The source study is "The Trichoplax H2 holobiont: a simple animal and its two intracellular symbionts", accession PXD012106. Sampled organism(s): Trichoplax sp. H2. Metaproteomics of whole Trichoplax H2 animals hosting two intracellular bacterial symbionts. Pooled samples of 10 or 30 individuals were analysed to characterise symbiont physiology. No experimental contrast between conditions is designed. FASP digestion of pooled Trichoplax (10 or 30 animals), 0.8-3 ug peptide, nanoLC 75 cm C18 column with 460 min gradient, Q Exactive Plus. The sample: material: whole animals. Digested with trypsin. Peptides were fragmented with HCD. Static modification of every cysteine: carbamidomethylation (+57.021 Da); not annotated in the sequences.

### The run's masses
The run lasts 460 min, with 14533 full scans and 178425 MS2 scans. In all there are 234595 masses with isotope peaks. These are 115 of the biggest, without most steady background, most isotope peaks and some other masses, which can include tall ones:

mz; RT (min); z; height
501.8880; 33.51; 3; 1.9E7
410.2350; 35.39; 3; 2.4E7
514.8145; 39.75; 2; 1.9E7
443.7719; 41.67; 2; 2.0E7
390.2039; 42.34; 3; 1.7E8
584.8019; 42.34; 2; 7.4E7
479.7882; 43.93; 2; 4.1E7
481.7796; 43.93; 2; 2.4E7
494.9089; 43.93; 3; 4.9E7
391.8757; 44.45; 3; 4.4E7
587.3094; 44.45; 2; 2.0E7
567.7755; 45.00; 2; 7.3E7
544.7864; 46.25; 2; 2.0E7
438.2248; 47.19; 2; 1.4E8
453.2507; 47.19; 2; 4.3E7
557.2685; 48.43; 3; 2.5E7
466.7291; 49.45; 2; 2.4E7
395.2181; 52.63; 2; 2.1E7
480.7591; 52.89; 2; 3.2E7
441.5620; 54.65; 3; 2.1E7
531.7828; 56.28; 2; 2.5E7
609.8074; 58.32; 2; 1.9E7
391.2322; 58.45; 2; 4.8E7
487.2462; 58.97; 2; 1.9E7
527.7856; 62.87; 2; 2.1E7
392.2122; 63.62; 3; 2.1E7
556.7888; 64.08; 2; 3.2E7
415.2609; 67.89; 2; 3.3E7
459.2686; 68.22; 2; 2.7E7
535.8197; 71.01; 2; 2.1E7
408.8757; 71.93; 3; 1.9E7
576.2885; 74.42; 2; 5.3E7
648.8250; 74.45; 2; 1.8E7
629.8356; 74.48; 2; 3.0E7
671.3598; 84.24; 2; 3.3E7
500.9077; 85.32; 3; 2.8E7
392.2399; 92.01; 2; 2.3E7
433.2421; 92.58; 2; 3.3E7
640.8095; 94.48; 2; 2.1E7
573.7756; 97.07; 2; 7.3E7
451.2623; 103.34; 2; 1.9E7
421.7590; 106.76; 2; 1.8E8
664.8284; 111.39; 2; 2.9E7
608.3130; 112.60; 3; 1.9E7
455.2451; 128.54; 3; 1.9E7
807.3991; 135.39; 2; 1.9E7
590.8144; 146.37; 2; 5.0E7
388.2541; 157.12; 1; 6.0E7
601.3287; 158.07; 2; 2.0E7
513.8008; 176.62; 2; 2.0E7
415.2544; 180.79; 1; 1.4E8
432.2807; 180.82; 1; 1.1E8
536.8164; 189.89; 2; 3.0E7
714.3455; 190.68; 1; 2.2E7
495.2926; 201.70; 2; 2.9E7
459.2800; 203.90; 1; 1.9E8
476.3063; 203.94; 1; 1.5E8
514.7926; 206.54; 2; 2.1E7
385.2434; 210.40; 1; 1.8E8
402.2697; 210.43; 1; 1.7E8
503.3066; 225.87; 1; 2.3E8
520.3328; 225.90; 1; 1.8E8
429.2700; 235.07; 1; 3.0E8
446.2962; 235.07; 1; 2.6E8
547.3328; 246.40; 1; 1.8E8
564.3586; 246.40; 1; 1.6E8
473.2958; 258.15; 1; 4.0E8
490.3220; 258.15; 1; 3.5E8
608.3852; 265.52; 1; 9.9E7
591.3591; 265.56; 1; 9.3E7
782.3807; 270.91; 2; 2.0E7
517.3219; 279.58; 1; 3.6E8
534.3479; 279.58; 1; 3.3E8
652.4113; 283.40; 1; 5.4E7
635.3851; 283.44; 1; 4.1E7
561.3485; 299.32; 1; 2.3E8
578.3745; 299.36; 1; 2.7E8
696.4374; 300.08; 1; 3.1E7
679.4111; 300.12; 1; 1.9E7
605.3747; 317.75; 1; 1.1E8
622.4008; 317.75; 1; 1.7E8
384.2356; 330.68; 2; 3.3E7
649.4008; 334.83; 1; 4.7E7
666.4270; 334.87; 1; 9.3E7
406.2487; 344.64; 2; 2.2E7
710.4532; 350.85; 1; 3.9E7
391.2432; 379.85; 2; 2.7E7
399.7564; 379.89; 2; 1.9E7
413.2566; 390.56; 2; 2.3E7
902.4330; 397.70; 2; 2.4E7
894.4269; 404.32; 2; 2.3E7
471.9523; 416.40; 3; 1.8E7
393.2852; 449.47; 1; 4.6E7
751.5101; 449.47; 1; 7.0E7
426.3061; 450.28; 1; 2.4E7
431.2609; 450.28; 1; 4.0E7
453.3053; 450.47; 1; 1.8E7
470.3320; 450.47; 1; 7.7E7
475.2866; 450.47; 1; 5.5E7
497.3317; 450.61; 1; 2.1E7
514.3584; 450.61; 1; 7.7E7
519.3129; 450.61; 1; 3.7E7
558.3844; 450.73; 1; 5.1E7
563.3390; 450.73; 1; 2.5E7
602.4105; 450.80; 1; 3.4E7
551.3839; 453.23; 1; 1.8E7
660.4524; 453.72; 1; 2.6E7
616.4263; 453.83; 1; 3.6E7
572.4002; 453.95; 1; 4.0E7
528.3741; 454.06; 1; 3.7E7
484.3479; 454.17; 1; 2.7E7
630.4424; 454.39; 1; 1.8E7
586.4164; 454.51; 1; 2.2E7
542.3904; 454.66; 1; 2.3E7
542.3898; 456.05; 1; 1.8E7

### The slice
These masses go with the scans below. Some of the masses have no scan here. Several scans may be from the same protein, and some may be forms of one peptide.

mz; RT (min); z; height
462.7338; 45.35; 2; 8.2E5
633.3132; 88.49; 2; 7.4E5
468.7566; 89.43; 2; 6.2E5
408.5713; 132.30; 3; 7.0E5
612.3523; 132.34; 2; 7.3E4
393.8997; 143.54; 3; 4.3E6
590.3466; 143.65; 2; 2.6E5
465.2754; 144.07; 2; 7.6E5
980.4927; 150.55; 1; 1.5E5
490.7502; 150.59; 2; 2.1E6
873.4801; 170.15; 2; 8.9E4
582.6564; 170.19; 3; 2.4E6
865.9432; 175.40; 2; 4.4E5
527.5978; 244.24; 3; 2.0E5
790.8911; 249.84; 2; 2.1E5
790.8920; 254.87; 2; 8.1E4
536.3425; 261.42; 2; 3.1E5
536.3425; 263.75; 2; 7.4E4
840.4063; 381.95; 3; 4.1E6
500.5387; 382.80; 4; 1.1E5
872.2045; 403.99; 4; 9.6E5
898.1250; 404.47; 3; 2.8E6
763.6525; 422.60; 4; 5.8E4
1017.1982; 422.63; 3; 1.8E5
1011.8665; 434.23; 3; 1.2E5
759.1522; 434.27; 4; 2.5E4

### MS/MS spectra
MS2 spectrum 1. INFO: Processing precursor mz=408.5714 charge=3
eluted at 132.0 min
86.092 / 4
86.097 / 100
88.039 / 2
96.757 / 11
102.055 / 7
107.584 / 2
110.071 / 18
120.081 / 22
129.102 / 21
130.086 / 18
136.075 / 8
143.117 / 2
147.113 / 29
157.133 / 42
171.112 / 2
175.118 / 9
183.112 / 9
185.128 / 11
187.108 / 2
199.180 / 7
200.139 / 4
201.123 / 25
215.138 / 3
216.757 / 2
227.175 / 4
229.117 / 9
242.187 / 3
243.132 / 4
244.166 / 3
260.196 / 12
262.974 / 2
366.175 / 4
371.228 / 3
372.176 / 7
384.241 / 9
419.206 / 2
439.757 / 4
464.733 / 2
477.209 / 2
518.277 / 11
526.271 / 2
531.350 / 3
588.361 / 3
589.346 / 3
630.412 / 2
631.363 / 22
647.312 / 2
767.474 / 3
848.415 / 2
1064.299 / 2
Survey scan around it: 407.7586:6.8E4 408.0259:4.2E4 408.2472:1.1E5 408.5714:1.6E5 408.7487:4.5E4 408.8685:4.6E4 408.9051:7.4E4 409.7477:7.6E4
Ion assignments:
  86.097 L/I immonium
  102.055 E immonium
  110.071 H immonium
  129.102 y1-18
  130.086 y1-17
  143.117 internal-VA-28
  147.113 y1
  171.112 internal-VA
  199.180 internal-II-28
  201.123 a2
  227.175 internal-II
  229.117 b2
  242.187 y2-18
  260.196 y2
  366.175 internal-VEH
  371.228 internal-VASI
  384.241 y7^2+
  439.757 y8-18^2+
  531.350 y5
  630.412 y6
  767.474 y7
Likeliest peptide: VEVEHVASIIK
Assignment confidence: 0.99
Next best: none close

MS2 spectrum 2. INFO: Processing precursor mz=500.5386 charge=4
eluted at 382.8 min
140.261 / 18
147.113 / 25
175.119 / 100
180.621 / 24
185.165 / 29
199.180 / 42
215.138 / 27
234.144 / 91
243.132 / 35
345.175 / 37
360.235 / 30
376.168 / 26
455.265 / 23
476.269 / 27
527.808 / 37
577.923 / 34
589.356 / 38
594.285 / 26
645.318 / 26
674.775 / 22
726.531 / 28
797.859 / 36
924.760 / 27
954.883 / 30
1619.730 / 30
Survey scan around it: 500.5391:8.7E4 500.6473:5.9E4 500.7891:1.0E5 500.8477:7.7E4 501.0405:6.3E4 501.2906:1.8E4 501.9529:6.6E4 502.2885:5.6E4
Ion assignments:
  147.113 y1
  234.144 y2
  345.175 y3-18
  476.269 y4
  527.808 b9^2+
  589.356 y5
Likeliest peptide: KLDDKELLVEVQLIESK
Assignment confidence: 0.90
Next best: none close

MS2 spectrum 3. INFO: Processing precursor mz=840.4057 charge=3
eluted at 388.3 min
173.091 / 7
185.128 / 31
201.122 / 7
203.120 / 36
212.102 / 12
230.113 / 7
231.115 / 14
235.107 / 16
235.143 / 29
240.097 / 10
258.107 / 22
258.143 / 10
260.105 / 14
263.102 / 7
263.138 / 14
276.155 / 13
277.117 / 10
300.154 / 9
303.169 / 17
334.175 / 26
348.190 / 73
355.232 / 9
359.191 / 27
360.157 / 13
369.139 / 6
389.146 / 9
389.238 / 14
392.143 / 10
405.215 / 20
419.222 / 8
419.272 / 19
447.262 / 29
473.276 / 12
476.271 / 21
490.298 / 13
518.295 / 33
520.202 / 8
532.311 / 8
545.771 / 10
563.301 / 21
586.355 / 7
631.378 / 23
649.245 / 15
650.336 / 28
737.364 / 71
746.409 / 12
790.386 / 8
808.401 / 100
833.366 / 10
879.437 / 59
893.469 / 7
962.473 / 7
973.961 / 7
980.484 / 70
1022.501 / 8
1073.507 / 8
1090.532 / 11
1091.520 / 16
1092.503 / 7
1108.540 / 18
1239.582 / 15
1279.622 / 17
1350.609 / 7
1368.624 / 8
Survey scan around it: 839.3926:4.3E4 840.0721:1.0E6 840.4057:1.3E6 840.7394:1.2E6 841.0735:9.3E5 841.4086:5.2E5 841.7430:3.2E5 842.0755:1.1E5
Ion assignments:
  173.091 internal-TA
  185.128 b2
  201.122 internal-SL
  212.102 internal-QT-18
  230.113 internal-QT
  235.107 internal-AY
  235.143 internal-YV-28
  240.097 internal-EQ-18
  258.107 internal-EQ
  258.143 y2-18
  260.105 internal-MQ
  263.102 internal-DF
  263.138 internal-YV
  276.155 y2
  277.117 internal-FE
  300.154 internal-ALD
  334.175 internal-AYV
  348.190 b3
  389.146 internal-QEM
  389.238 y3
  392.143 internal-DFE
  447.262 b4
  476.271 y4
  490.298 a5
  518.295 b5
  520.202 internal-DFEQ
  545.771 y11-18^2+
  563.301 y5
  631.378 b6
  650.336 y6
  737.364 y7
  746.409 b7
  790.386 y8-18
  808.401 y8
  879.437 y9
  893.469 b8
  962.473 y10-18
  980.484 y10
  1090.532 y11-18
  1091.520 y11-17
  1108.540 y11
  1239.582 y12
  1279.622 b11
  1350.609 y13-18
  1368.624 y13
Likeliest peptide: LAYVALDFEQEMQTAASSSSLEK at M+1
Assignment confidence: 0.90
Next best: none close

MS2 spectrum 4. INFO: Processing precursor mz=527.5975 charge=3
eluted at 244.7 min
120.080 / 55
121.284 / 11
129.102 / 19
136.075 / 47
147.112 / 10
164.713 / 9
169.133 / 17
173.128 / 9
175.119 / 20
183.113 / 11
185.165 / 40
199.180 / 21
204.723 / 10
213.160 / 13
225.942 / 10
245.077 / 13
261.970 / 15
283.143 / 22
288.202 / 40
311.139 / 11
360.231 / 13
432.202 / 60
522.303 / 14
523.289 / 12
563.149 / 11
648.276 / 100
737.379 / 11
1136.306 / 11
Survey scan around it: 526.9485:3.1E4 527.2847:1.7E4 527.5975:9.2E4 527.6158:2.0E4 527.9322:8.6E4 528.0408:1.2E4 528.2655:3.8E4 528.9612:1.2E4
Ion assignments:
  120.080 F immonium
  136.075 Y immonium
  175.119 y1
  185.165 a2
  213.160 b2
  283.143 internal-FY-28
  311.139 internal-FY
  360.231 b3
  432.202 y3
  523.289 b4
  648.276 y5
  737.379 b6
Likeliest peptide: VLFYVDPVSEPCR
Assignment confidence: 0.99
Next best: none close

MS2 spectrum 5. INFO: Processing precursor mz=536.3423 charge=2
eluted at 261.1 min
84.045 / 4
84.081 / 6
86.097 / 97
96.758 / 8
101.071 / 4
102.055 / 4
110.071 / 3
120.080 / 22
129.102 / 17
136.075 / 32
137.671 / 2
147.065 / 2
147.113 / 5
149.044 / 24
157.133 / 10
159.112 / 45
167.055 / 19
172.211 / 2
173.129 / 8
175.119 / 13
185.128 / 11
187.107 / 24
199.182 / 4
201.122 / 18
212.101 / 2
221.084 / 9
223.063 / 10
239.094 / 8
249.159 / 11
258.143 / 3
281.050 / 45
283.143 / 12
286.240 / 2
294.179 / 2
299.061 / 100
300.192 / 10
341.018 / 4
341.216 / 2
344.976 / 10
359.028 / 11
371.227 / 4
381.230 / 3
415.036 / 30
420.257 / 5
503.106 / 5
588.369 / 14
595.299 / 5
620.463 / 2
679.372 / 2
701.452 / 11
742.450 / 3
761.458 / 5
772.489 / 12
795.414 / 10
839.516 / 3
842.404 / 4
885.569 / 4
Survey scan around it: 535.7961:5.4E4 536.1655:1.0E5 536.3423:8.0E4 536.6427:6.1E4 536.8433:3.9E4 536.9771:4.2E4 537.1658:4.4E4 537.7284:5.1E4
Ion assignments:
  84.081 K-17 immonium
  86.097 L/I immonium
  129.102 y1-18
  147.113 y1
  159.112 a2
  187.107 b2
  201.122 y2-17
  258.143 internal-LGS
  300.192 b3
  371.227 b4
  588.369 y6
  701.452 y7
  772.489 y8
  885.569 y9
Likeliest peptide: SVLALGSLLAK
Assignment confidence: 0.99
Next best: none close

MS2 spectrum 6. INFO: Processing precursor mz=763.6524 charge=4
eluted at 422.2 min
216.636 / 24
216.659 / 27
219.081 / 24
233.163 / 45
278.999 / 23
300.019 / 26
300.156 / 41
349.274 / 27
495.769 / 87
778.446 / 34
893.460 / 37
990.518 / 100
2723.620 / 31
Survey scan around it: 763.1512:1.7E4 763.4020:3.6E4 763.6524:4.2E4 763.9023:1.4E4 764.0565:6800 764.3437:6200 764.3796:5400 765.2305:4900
Ion assignments:
  219.081 internal-M[Oxidation]A
  233.163 a2
  300.156 internal-IAD
  495.769 y10^2+
  778.446 y8
  893.460 y9
  990.518 y10
Likeliest peptide: FIAGDEISIADLM[Oxidation]AIGELIAPDGIGIYAGK at M+2
Assignment confidence: 0.60
Next best: other 0.40

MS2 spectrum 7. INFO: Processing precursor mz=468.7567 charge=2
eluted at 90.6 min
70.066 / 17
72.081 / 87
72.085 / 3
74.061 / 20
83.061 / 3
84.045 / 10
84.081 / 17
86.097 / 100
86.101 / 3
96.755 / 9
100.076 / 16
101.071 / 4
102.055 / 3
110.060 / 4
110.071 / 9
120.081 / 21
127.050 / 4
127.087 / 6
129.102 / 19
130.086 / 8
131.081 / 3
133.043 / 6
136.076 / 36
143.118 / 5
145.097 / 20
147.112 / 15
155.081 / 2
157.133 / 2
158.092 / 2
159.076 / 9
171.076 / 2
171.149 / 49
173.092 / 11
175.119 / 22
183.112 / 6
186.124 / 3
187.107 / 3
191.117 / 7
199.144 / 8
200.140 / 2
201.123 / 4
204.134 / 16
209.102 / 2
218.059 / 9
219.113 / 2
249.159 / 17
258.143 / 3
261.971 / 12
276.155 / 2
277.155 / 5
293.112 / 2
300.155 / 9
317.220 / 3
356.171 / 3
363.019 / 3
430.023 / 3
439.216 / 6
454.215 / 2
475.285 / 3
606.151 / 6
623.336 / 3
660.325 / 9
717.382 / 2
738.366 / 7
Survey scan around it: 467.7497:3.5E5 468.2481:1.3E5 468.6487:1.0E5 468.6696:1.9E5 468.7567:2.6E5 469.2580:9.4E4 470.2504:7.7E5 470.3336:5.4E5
Ion assignments:
  72.081 V immonium
  84.045 E-18 immonium
  84.081 K-17 immonium
  86.097 L/I immonium
  102.055 E immonium
  129.102 y1-18
  130.086 y1-17
  136.076 Y immonium
  147.112 y1
  171.149 a2
  199.144 b2
  249.159 internal-LY-28
  258.143 y2-18
  276.155 y2
  277.155 internal-LY
  293.112 internal-YE
  300.155 internal-DAL
  439.216 y3
  623.336 y5
  738.366 y6
Likeliest peptide: VVDALYEK
Assignment confidence: 0.98
Next best: none close

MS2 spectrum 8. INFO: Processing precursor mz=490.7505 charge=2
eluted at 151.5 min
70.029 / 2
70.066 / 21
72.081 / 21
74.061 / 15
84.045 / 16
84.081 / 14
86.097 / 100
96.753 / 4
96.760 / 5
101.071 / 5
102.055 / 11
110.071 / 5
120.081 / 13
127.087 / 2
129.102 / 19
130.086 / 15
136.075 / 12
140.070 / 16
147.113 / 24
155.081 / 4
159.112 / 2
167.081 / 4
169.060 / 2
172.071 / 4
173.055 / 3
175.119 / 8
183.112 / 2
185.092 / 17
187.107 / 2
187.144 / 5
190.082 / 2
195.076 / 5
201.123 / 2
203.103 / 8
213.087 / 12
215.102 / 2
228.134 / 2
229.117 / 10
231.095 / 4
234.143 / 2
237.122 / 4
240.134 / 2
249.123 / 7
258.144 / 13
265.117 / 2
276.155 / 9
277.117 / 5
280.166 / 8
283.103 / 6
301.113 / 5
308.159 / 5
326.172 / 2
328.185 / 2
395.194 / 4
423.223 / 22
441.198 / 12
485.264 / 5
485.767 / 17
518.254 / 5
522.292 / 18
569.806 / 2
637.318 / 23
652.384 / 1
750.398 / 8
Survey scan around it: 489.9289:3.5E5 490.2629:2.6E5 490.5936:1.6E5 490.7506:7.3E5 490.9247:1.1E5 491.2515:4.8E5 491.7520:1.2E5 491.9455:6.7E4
Ion assignments:
  72.081 V immonium
  74.061 T immonium
  84.045 E-18 immonium
  84.081 K-17 immonium
  86.097 L/I immonium
  102.055 a1
  120.081 F immonium
  129.102 y1-18
  130.086 y1-17
  147.113 y1
  187.107 internal-DV-28
  201.123 internal-LD-28
  203.103 a2
  213.087 b2-18
  215.102 internal-DV
  229.117 internal-LD
  231.095 b2
  249.123 internal-FE-28
  258.144 y2-18
  276.155 y2
  277.117 internal-FE
  326.172 b3-18
  328.185 internal-LDV
  423.223 y3
  441.198 b4-18
  522.292 y4
  637.318 y5
  750.398 y6
Likeliest peptide: ETLDVFEK
Assignment confidence: 0.99
Next best: none close

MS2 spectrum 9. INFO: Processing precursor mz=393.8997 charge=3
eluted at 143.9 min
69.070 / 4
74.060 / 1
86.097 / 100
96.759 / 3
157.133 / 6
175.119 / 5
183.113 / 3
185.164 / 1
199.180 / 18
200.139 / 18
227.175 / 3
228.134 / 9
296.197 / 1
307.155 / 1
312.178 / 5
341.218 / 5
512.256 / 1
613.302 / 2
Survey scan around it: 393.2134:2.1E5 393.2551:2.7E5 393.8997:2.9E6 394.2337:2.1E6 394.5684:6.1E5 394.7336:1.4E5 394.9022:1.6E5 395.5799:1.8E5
Ion assignments:
  74.060 T immonium
  86.097 L/I immonium
  175.119 y1
  199.180 a2
  200.139 internal-IN-28
  227.175 b2
  228.134 internal-IN
  307.155 y5^2+
  312.178 y2
  341.218 b3
  512.256 y4
  613.302 y5
Likeliest peptide: IINLLTAEHR
Assignment confidence: 0.99
Next best: none close

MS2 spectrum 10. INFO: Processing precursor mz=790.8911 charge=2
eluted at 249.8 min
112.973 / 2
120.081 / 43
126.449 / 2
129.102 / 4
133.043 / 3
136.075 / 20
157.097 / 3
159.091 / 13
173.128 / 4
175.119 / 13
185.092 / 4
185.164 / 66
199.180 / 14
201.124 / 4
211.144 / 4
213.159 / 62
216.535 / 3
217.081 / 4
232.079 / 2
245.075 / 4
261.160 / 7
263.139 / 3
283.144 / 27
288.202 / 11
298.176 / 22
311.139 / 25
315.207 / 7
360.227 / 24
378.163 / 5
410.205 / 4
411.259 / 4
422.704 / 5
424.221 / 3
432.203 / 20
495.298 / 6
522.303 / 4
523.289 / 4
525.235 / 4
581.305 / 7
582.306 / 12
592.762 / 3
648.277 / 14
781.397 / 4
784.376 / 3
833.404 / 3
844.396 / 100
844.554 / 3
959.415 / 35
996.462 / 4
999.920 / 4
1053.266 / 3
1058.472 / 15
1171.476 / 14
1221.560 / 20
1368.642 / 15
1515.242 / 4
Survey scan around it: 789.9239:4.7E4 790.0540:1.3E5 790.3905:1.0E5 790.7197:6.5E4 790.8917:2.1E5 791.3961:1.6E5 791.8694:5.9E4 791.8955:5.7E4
The same neutral mass as scan 4, in a different charge state, but 5 min later. The peaks in common include that scan's b2, b3, b4, y1, y3 and y5.
Ion assignments:
  120.081 F immonium
  133.043 C(cam) immonium
  136.075 Y immonium
  175.119 y1
  185.164 a2
  213.159 b2
  217.081 internal-SE
  261.160 internal-LF
  263.139 internal-YV
  283.144 internal-FY-28
  311.139 internal-FY
  360.227 b3
  378.163 internal-YVD
  410.205 internal-FYV
  422.704 y7^2+
  424.221 internal-LFY
  432.203 y3
  495.298 a4
  523.289 b4
  525.235 internal-FYVD
  648.277 y5
  844.396 y7
  959.415 y8
  1058.472 y9
  1221.560 y10
  1368.642 y11
Likeliest peptide: VLFYVDPVSEPCR
Assignment confidence: 0.99
Next best: none close

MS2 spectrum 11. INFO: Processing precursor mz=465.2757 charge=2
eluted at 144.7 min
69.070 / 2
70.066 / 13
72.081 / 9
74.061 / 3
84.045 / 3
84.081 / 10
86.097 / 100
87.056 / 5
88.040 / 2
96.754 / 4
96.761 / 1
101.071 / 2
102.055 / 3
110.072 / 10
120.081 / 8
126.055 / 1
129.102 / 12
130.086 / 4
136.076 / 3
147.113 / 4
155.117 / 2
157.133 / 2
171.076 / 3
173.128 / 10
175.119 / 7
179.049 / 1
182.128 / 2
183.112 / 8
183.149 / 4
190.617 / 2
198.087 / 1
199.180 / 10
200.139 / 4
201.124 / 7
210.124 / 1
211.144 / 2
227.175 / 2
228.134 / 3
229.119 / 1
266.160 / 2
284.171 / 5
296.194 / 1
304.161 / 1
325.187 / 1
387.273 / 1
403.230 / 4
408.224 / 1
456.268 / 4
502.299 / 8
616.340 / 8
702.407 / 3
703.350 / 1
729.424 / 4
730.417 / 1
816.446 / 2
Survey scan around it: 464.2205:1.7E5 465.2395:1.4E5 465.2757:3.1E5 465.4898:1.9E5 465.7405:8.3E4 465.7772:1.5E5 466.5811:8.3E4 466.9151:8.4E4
Ion assignments:
  72.081 V immonium
  84.045 E-18 immonium
  86.097 L/I immonium
  87.056 N immonium
  102.055 E immonium
  173.128 a2
  175.119 y1
  183.112 b2-18
  200.139 internal-LN-28
  201.124 b2
  228.134 internal-LN
  229.119 internal-VE
  296.194 b3-18
  304.161 y2
  403.230 y3
  456.268 precursor-18^2+
  502.299 y4
  616.340 y5
  729.424 y6
Likeliest peptide: LSLNVVER
Assignment confidence: 0.99
Next best: none close

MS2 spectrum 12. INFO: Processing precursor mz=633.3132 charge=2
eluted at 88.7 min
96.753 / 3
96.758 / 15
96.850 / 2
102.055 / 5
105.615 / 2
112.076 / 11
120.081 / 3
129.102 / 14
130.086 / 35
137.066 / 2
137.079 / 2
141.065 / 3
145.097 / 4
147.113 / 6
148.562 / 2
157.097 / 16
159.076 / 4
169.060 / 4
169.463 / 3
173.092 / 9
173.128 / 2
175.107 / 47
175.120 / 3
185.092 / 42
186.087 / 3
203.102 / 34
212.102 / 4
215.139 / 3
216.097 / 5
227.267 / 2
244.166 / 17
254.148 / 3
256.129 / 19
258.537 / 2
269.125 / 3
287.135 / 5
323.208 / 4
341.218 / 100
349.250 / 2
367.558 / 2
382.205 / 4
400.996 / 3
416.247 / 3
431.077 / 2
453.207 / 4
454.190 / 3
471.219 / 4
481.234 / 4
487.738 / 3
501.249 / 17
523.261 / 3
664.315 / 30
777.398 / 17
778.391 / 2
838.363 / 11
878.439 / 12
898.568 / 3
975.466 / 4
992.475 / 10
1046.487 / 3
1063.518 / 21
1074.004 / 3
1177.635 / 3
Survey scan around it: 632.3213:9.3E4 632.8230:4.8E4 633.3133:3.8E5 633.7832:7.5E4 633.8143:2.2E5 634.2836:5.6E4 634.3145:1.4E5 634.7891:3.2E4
Ion assignments:
  129.102 y1-18
  130.086 y1-17
  145.097 internal-TA-28
  147.113 y1
  173.092 internal-TA
  175.107 a2
  185.092 b2-18
  186.087 internal-AN
  203.102 b2
  215.139 internal-TI
  216.097 internal-NT
  244.166 y2
  256.129 b3-18
  269.125 internal-TAN-18
  287.135 internal-TAN
  323.208 y3-18
  341.218 y3
  471.219 b5-18
  487.738 y8-18^2+
  501.249 y4
  523.261 y9-18^2+
  664.315 y5
  777.398 y6
  878.439 y7
  975.466 y8-17
  1046.487 y9-17
  1063.518 y9
Likeliest peptide: TTANTIYCPPK
Assignment confidence: 0.99
Next best: none close

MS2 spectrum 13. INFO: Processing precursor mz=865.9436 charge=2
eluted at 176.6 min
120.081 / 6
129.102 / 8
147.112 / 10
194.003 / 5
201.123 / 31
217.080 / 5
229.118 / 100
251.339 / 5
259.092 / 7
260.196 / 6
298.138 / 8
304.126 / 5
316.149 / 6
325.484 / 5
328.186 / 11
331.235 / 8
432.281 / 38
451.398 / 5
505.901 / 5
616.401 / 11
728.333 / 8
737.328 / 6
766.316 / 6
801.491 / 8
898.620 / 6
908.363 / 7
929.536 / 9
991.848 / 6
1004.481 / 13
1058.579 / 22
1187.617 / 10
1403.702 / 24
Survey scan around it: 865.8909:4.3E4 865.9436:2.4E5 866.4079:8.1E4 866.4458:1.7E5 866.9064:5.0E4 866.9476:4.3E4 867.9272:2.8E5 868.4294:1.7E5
Ion assignments:
  129.102 y1-18
  147.112 y1
  201.123 a2
  217.080 internal-SE
  229.118 b2
  259.092 internal-EE
  260.196 y2
  298.138 internal-EVS-18
  316.149 internal-EVS
  328.186 b3
  331.235 y3
  432.281 y4
  616.401 y6
  801.491 y8
  929.536 y9
  1058.579 y10
  1187.617 y11
  1403.702 y13
Likeliest peptide: VEVSEEEQNAAITALK
Assignment confidence: 0.99
Next best: none close

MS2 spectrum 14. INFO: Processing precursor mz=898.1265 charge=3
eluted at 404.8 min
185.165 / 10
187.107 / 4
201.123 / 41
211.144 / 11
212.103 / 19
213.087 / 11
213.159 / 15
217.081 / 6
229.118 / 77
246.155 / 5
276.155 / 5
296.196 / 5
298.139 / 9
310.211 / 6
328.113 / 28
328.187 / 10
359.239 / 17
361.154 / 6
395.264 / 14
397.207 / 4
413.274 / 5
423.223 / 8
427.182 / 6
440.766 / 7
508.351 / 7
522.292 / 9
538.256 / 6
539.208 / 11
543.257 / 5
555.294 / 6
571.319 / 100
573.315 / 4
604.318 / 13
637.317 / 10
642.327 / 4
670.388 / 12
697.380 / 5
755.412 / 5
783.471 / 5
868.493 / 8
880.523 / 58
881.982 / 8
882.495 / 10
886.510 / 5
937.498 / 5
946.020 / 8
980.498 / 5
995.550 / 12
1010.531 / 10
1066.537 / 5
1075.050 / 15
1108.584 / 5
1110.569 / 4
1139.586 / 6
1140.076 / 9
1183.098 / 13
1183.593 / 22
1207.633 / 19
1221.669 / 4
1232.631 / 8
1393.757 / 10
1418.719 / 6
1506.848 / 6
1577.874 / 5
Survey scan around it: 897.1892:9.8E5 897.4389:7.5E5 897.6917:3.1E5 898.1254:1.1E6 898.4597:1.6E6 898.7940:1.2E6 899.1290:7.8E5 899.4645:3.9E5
Against scan 13, this peptide measures about 961.49 Da heavier. Recurring here: that scan's b2 and b3. Shifted by that mass: scan 13's y1 to 1108.584 (y9 here), y2 to 1221.669 (y10 here), y4 to 1393.757 (y12 here), y6 to 1577.874 (y14 here).
Ion assignments:
  201.123 a2
  229.118 b2
  276.155 y2
  328.187 b3
  397.207 b4-18
  423.223 y3
  522.292 y4
  637.317 y5
  697.380 y12^2+
  881.982 y16^2+
  937.498 y17-17^2+
  946.020 y17^2+
  980.498 y8
  1010.531 y18^2+
  1066.537 y19-17^2+
  1075.050 y19^2+
  1108.584 y9
  1139.586 y20^2+
  1183.098 y21^2+
  1183.593 y21^2+ isotope
  1221.669 y10
  1232.631 y22^2+
  1393.757 y12
  1506.848 y13
  1577.874 y14
Likeliest peptide: VEVSEEEQNAAITALKETLDVFEK
Assignment confidence: 0.99
Next best: none close
Looks chimeric with: VLLSICSLLCDPNPDDPLVPDIAR (3+), giving b2 213.159, y2 246.155, y3 359.239, b4 413.274, y5 571.319, y6 670.388, y7 783.471, y8 880.523, b8 886.510, y9 995.550, y11 1207.633, y13 1418.719

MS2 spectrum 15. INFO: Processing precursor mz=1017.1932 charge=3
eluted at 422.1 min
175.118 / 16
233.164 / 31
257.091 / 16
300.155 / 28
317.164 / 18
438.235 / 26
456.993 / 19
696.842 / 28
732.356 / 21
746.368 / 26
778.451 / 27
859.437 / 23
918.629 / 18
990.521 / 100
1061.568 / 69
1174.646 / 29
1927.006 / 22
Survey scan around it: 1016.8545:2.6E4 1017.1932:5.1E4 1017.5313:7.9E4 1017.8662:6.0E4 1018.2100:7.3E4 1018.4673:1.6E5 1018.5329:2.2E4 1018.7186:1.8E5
Ion assignments:
  233.164 a2
  300.155 internal-IAD
  438.235 y4
  746.368 b7
  778.451 y8
  990.521 y10
  1061.568 y11
  1174.646 y12
Likeliest peptide: FIAGDEISIADLM[Oxidation]AIGELIAPDGIGIYAGK
Assignment confidence: 0.60
Next best: other 0.40

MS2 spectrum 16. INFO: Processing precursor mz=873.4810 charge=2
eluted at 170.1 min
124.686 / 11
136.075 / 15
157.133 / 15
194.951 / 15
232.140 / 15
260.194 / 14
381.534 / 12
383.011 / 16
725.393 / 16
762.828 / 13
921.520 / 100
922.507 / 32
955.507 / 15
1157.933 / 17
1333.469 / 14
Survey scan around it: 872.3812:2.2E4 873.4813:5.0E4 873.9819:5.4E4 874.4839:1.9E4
Ion assignments:
  157.133 a2
  260.194 y2
  921.520 y9
  922.507 b9
Likeliest peptide: AINPTQTVPAIAHGDLK
Assignment confidence: 0.60
Next best: other 0.40

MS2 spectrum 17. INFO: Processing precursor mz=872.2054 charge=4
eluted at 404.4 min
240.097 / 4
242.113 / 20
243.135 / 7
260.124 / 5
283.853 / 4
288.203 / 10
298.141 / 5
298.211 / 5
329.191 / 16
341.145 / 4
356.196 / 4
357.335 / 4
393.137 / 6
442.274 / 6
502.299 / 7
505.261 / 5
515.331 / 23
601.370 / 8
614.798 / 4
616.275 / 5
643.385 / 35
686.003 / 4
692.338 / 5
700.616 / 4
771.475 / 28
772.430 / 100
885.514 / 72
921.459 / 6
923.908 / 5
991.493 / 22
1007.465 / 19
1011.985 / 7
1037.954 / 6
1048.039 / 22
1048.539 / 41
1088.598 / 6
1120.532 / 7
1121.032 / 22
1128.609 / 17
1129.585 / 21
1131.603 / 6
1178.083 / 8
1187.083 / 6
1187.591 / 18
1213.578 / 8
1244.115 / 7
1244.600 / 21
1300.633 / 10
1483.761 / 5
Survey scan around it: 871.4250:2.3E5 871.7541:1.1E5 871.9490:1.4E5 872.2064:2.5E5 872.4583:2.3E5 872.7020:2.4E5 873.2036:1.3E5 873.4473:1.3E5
Ion assignments:
  243.135 internal-EL
  288.203 y2
  393.137 internal-YDN
  515.331 y4
  643.385 y5
  772.430 y6
  885.514 y7
  991.493 b17^2+
  1007.465 b8
  1048.039 b18^2+
  1048.539 b18^2+ isotope
  1129.585 b19^2+
  1178.083 b20-18^2+
  1187.083 b20^2+
  1187.591 b20^2+ isotope
  1244.115 b21^2+
  1300.633 b22^2+
Likeliest peptide: YKQELTEDPIIQSHLDALYDNLLEQNLLR at M+1
Assignment confidence: 0.90
Next best: none close

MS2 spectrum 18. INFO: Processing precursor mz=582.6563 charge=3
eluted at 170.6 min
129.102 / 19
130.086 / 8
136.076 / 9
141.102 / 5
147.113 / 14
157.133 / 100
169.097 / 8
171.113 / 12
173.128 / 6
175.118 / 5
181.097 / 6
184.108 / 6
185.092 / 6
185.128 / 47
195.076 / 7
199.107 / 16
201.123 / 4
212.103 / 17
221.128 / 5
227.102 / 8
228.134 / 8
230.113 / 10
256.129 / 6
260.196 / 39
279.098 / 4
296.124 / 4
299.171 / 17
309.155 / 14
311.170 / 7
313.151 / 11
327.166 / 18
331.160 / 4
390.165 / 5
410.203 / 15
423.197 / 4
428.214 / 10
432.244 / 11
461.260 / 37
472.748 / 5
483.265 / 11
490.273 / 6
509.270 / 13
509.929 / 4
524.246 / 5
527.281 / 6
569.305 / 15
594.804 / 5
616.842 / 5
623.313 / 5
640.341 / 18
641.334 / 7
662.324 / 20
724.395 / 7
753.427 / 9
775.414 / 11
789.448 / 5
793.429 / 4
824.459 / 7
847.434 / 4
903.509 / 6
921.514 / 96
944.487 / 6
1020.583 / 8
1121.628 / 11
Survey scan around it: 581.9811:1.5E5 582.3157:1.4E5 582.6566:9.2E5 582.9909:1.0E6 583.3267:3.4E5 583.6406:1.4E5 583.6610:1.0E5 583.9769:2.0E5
Ion assignments:
  129.102 y1-18
  130.086 y1-17
  141.102 internal-PA-28
  147.113 y1
  157.133 a2
  169.097 internal-PA
  171.113 internal-PT-28
  173.128 internal-TV-28
  181.097 internal-PT-18
  184.108 internal-NP-28
  185.128 b2
  199.107 internal-PT
  201.123 internal-TV
  212.103 internal-NP
  228.134 internal-IN
  230.113 internal-TQ
  260.196 y2
  299.171 b3
  309.155 internal-PTQ-18
  313.151 internal-NPT
  327.166 internal-PTQ
  331.160 internal-TQT
  423.197 internal-HGDL
  428.214 internal-PTQT
  432.244 y4
  461.260 y9^2+
  483.265 y14^3+
  490.273 internal-PAIAH
  527.281 internal-PTQTV
  569.305 y5
  623.313 y6-17
  640.341 y6
  724.395 y14^2+
  753.427 y7
  824.459 y8
  903.509 y9-18
  921.514 y9
  1020.583 y10
  1121.628 y11
Likeliest peptide: AINPTQTVPAIAHGDLK
Assignment confidence: 0.99
Next best: none close

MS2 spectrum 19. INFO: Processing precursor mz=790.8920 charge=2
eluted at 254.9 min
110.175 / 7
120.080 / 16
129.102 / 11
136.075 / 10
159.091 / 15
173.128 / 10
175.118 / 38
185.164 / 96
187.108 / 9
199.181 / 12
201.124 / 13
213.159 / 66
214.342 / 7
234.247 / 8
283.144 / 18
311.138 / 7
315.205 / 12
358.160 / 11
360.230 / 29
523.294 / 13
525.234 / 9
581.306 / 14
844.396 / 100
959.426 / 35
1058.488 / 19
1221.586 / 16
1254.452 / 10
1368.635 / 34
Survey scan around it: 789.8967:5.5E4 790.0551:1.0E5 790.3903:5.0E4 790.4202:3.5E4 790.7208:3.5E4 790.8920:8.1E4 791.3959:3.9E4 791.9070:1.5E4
The same neutral mass as scan 4, at another charge, but 10 min later. Recurring here: that scan's b2, b3, b4 and y1.
Ion assignments:
  120.080 F immonium
  136.075 Y immonium
  175.118 y1
  185.164 a2
  187.108 internal-VS
  213.159 b2
  283.144 internal-FY-28
  311.138 internal-FY
  360.230 b3
  523.294 b4
  525.234 internal-FYVD
  844.396 y7
  959.426 y8
  1058.488 y9
  1368.635 y11
Likeliest peptide: VLFYVDPVSEPCR
Assignment confidence: 0.99
Next best: none close

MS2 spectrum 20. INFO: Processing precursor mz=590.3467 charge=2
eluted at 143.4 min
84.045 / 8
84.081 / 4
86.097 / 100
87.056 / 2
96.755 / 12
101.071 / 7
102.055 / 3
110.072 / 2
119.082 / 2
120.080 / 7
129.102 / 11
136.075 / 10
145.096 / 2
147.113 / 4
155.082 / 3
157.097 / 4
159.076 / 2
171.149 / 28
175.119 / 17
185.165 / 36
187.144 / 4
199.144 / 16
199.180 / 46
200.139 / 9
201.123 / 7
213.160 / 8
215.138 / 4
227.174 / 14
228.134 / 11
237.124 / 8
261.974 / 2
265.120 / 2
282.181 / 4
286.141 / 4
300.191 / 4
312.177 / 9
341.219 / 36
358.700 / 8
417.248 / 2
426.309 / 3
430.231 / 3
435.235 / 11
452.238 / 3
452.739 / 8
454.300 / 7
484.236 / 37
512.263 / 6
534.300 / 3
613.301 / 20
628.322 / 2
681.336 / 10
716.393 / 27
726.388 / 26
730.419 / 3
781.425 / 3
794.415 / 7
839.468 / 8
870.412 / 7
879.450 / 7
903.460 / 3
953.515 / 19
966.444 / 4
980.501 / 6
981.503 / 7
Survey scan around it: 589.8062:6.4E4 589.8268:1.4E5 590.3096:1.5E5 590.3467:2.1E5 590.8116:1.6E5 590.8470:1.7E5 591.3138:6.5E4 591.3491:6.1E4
Same neutral mass as scan 9, at another charge and at about the same time. The peaks in common include scan 9's b2, b3, y1, y2, y4 and y5.
Ion assignments:
  84.045 E-18 immonium
  86.097 L/I immonium
  87.056 N immonium
  102.055 E immonium
  110.072 H immonium
  175.119 y1
  187.144 internal-LT-28
  199.180 a2
  200.139 internal-IN-28
  215.138 internal-LT
  227.174 b2
  228.134 internal-IN
  312.177 y2
  341.219 b3
  426.309 a4
  454.300 b4
  512.263 y4
  613.301 y5
  726.388 y6
  839.468 y7
  953.515 y8
Likeliest peptide: IINLLTAEHR
Assignment confidence: 0.99
Next best: none close
Looks chimeric with: VVTYPELTTR (2+), giving b2 199.144, b3 300.191, y6 716.393, y7 879.450, y8 980.501

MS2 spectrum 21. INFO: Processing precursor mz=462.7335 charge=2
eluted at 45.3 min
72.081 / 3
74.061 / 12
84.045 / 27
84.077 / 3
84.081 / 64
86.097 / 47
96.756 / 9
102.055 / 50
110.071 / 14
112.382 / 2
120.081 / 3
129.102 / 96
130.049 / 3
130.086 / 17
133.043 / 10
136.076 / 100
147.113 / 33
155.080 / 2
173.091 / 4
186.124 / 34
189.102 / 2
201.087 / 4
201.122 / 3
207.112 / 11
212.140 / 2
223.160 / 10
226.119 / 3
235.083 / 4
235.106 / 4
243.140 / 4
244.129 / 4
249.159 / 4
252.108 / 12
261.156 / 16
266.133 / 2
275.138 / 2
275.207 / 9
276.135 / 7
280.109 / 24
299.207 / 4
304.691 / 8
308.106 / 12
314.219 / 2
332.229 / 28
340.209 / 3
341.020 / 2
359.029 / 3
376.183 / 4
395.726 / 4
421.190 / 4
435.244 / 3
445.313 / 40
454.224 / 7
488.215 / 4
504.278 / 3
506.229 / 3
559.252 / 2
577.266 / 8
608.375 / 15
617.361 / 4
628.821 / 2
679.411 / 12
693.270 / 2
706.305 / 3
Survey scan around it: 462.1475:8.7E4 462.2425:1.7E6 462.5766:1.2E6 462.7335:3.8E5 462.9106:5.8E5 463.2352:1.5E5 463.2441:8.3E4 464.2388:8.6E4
Ion assignments:
  84.081 K-17 immonium
  86.097 L/I immonium
  120.081 F immonium
  129.102 y1-18
  130.086 y1-17
  133.043 a1
  147.113 y1
  244.129 y2-17
  261.156 y2
  280.109 a2
  308.106 b2
  376.183 y3
  421.190 b3
  454.224 precursor-17^2+
  504.278 y4
  617.361 y5
Likeliest peptide: CFLKDNK
Assignment confidence: 0.98
Next best: none close
Looks chimeric with: M[Oxidation]KETAEAYLGKK (3+), giving y2 275.207, y3 332.229, y4 445.313, b4 506.229, b5 577.266, y5 608.375, y6 679.411, b6 706.305

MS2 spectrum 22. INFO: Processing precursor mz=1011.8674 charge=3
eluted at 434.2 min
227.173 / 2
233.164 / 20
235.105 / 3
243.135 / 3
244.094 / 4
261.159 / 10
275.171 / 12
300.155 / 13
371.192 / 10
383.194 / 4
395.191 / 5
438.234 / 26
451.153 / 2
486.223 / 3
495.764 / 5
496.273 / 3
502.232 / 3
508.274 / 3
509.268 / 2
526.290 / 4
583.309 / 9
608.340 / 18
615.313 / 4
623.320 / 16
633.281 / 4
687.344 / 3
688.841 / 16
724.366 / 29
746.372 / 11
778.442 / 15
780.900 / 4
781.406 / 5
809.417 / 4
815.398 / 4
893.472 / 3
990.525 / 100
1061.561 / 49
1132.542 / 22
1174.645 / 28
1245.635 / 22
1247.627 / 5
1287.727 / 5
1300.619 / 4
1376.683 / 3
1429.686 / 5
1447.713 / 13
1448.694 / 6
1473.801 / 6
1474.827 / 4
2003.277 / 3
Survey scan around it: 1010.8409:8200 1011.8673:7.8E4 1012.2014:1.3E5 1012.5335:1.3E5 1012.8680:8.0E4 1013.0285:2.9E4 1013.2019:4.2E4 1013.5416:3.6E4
Ion assignments:
  227.173 internal-LI
  233.164 a2
  235.105 internal-YA
  243.135 internal-EI
  244.094 internal-AGD
  261.159 b2
  275.171 y3
  300.155 internal-IAD
  371.192 internal-AIGE
  383.194 internal-PDGI
  438.234 y4
  495.764 y10^2+
  608.340 y6
  633.281 b6
  746.372 b7
  778.442 y8
  815.398 b8-18
  893.472 y9
  990.525 y10
  1061.561 y11
  1132.542 b11
  1174.645 y12
  1245.635 b12
  1287.727 y13
  1376.683 b13
  1447.713 b14
  1473.801 y15
Likeliest peptide: FIAGDEISIADLMAIGELIAPDGIGIYAGK
Assignment confidence: 0.99
Next best: none close

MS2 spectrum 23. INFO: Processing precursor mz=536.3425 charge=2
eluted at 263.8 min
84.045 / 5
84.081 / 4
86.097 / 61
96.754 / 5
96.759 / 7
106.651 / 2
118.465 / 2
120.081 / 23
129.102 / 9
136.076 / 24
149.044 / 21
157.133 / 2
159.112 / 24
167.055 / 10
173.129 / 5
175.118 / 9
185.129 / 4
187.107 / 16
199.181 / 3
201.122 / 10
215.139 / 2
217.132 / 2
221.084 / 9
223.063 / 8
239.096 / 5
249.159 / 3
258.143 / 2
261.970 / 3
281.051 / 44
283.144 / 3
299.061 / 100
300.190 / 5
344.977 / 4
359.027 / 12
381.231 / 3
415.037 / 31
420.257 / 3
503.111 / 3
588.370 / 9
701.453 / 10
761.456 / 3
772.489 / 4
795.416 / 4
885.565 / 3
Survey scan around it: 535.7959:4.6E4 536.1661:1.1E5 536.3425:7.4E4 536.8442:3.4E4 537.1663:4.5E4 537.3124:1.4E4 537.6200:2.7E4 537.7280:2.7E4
Same precursor as scan 5, but 3 min later. Recurring here: scan 5's b2, b3, y6, y7, y8 and y9.
Ion assignments:
  84.081 K-17 immonium
  86.097 L/I immonium
  129.102 y1-18
  159.112 a2
  187.107 b2
  201.122 y2-17
  258.143 internal-LGS
  300.190 b3
  588.370 y6
  701.453 y7
  772.489 y8
  885.565 y9
Likeliest peptide: SVLALGSLLAK
Assignment confidence: 0.90
Next best: none close

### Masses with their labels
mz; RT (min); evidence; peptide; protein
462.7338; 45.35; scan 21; CFLKDNK; glutathione transferase (B3S535)
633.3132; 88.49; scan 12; TTANTIYCPPK; PCI domain-containing protein (B3S6F5)
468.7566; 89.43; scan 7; VVDALYEK; PCI domain-containing protein (B3S6F5)
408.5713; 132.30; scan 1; VEVEHVASIIK; PCI domain-containing protein (B3S6F5)
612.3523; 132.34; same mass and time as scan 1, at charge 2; VEVEHVASIIK; PCI domain-containing protein (B3S6F5)
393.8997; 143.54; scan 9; IINLLTAEHR; glutathione transferase (B3S535)
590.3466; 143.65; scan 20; IINLLTAEHR; glutathione transferase (B3S535)
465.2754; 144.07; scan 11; LSLNVVER; PCI domain-containing protein (B3S6F5)
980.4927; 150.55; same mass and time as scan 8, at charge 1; ETLDVFEK; glutathione transferase (B3S535)
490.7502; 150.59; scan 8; ETLDVFEK; glutathione transferase (B3S535)
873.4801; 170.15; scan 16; AINPTQTVPAIAHGDLK (uncertain); glutathione transferase (B3S535), if the peptide is right
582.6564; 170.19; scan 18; AINPTQTVPAIAHGDLK; glutathione transferase (B3S535)
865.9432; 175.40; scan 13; VEVSEEEQNAAITALK; glutathione transferase (B3S535)
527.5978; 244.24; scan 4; VLFYVDPVSEPCR; glutathione transferase (B3S535)
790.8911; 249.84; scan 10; VLFYVDPVSEPCR; glutathione transferase (B3S535)
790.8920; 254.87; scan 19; VLFYVDPVSEPCR; glutathione transferase (B3S535)
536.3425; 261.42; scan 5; SVLALGSLLAK; PCI domain-containing protein (B3S6F5)
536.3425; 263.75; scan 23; SVLALGSLLAK; PCI domain-containing protein (B3S6F5)
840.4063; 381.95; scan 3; LAYVALDFEQEMQTAASSSSLEK at M+1; actin
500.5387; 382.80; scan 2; KLDDKELLVEVQLIESK; PCI domain-containing protein (B3S6F5)
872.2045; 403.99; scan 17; YKQELTEDPIIQSHLDALYDNLLEQNLLR at M+1; PCI domain-containing protein (B3S6F5)
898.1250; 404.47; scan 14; VEVSEEEQNAAITALKETLDVFEK; glutathione transferase (B3S535)
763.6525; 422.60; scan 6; FIAGDEISIADLM[Oxidation]AIGELIAPDGIGIYAGK at M+2 (uncertain); glutathione transferase (B3S535), if the peptide is right
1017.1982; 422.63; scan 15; FIAGDEISIADLM[Oxidation]AIGELIAPDGIGIYAGK (uncertain); glutathione transferase (B3S535), if the peptide is right
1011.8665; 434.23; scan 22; FIAGDEISIADLMAIGELIAPDGIGIYAGK; glutathione transferase (B3S535)
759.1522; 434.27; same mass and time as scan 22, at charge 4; FIAGDEISIADLMAIGELIAPDGIGIYAGK; glutathione transferase (B3S535)

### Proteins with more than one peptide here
- Scans 1, 2, 5, 7, 11, 12, 17 and 23: 7 peptides of PCI domain-containing protein (TRIADDRAFT_59787, B3S6F5, Trichoplax adhaerens). These scans cover residues 49-59, 159-175, 195-205, 308-336, 344-362 and 409-416 of its 421 residues.
- Scans 4, 8, 9, 10, 13, 14, 18, 19, 20, 21 and 22: 8 peptides of glutathione transferase (TRIADDRAFT_38086, B3S535, Trichoplax adhaerens). These scans cover residues 4-16, 33-42, 48-64 and 128-188 of its 232 residues. Scans 6, 15 and 16 may belong here too.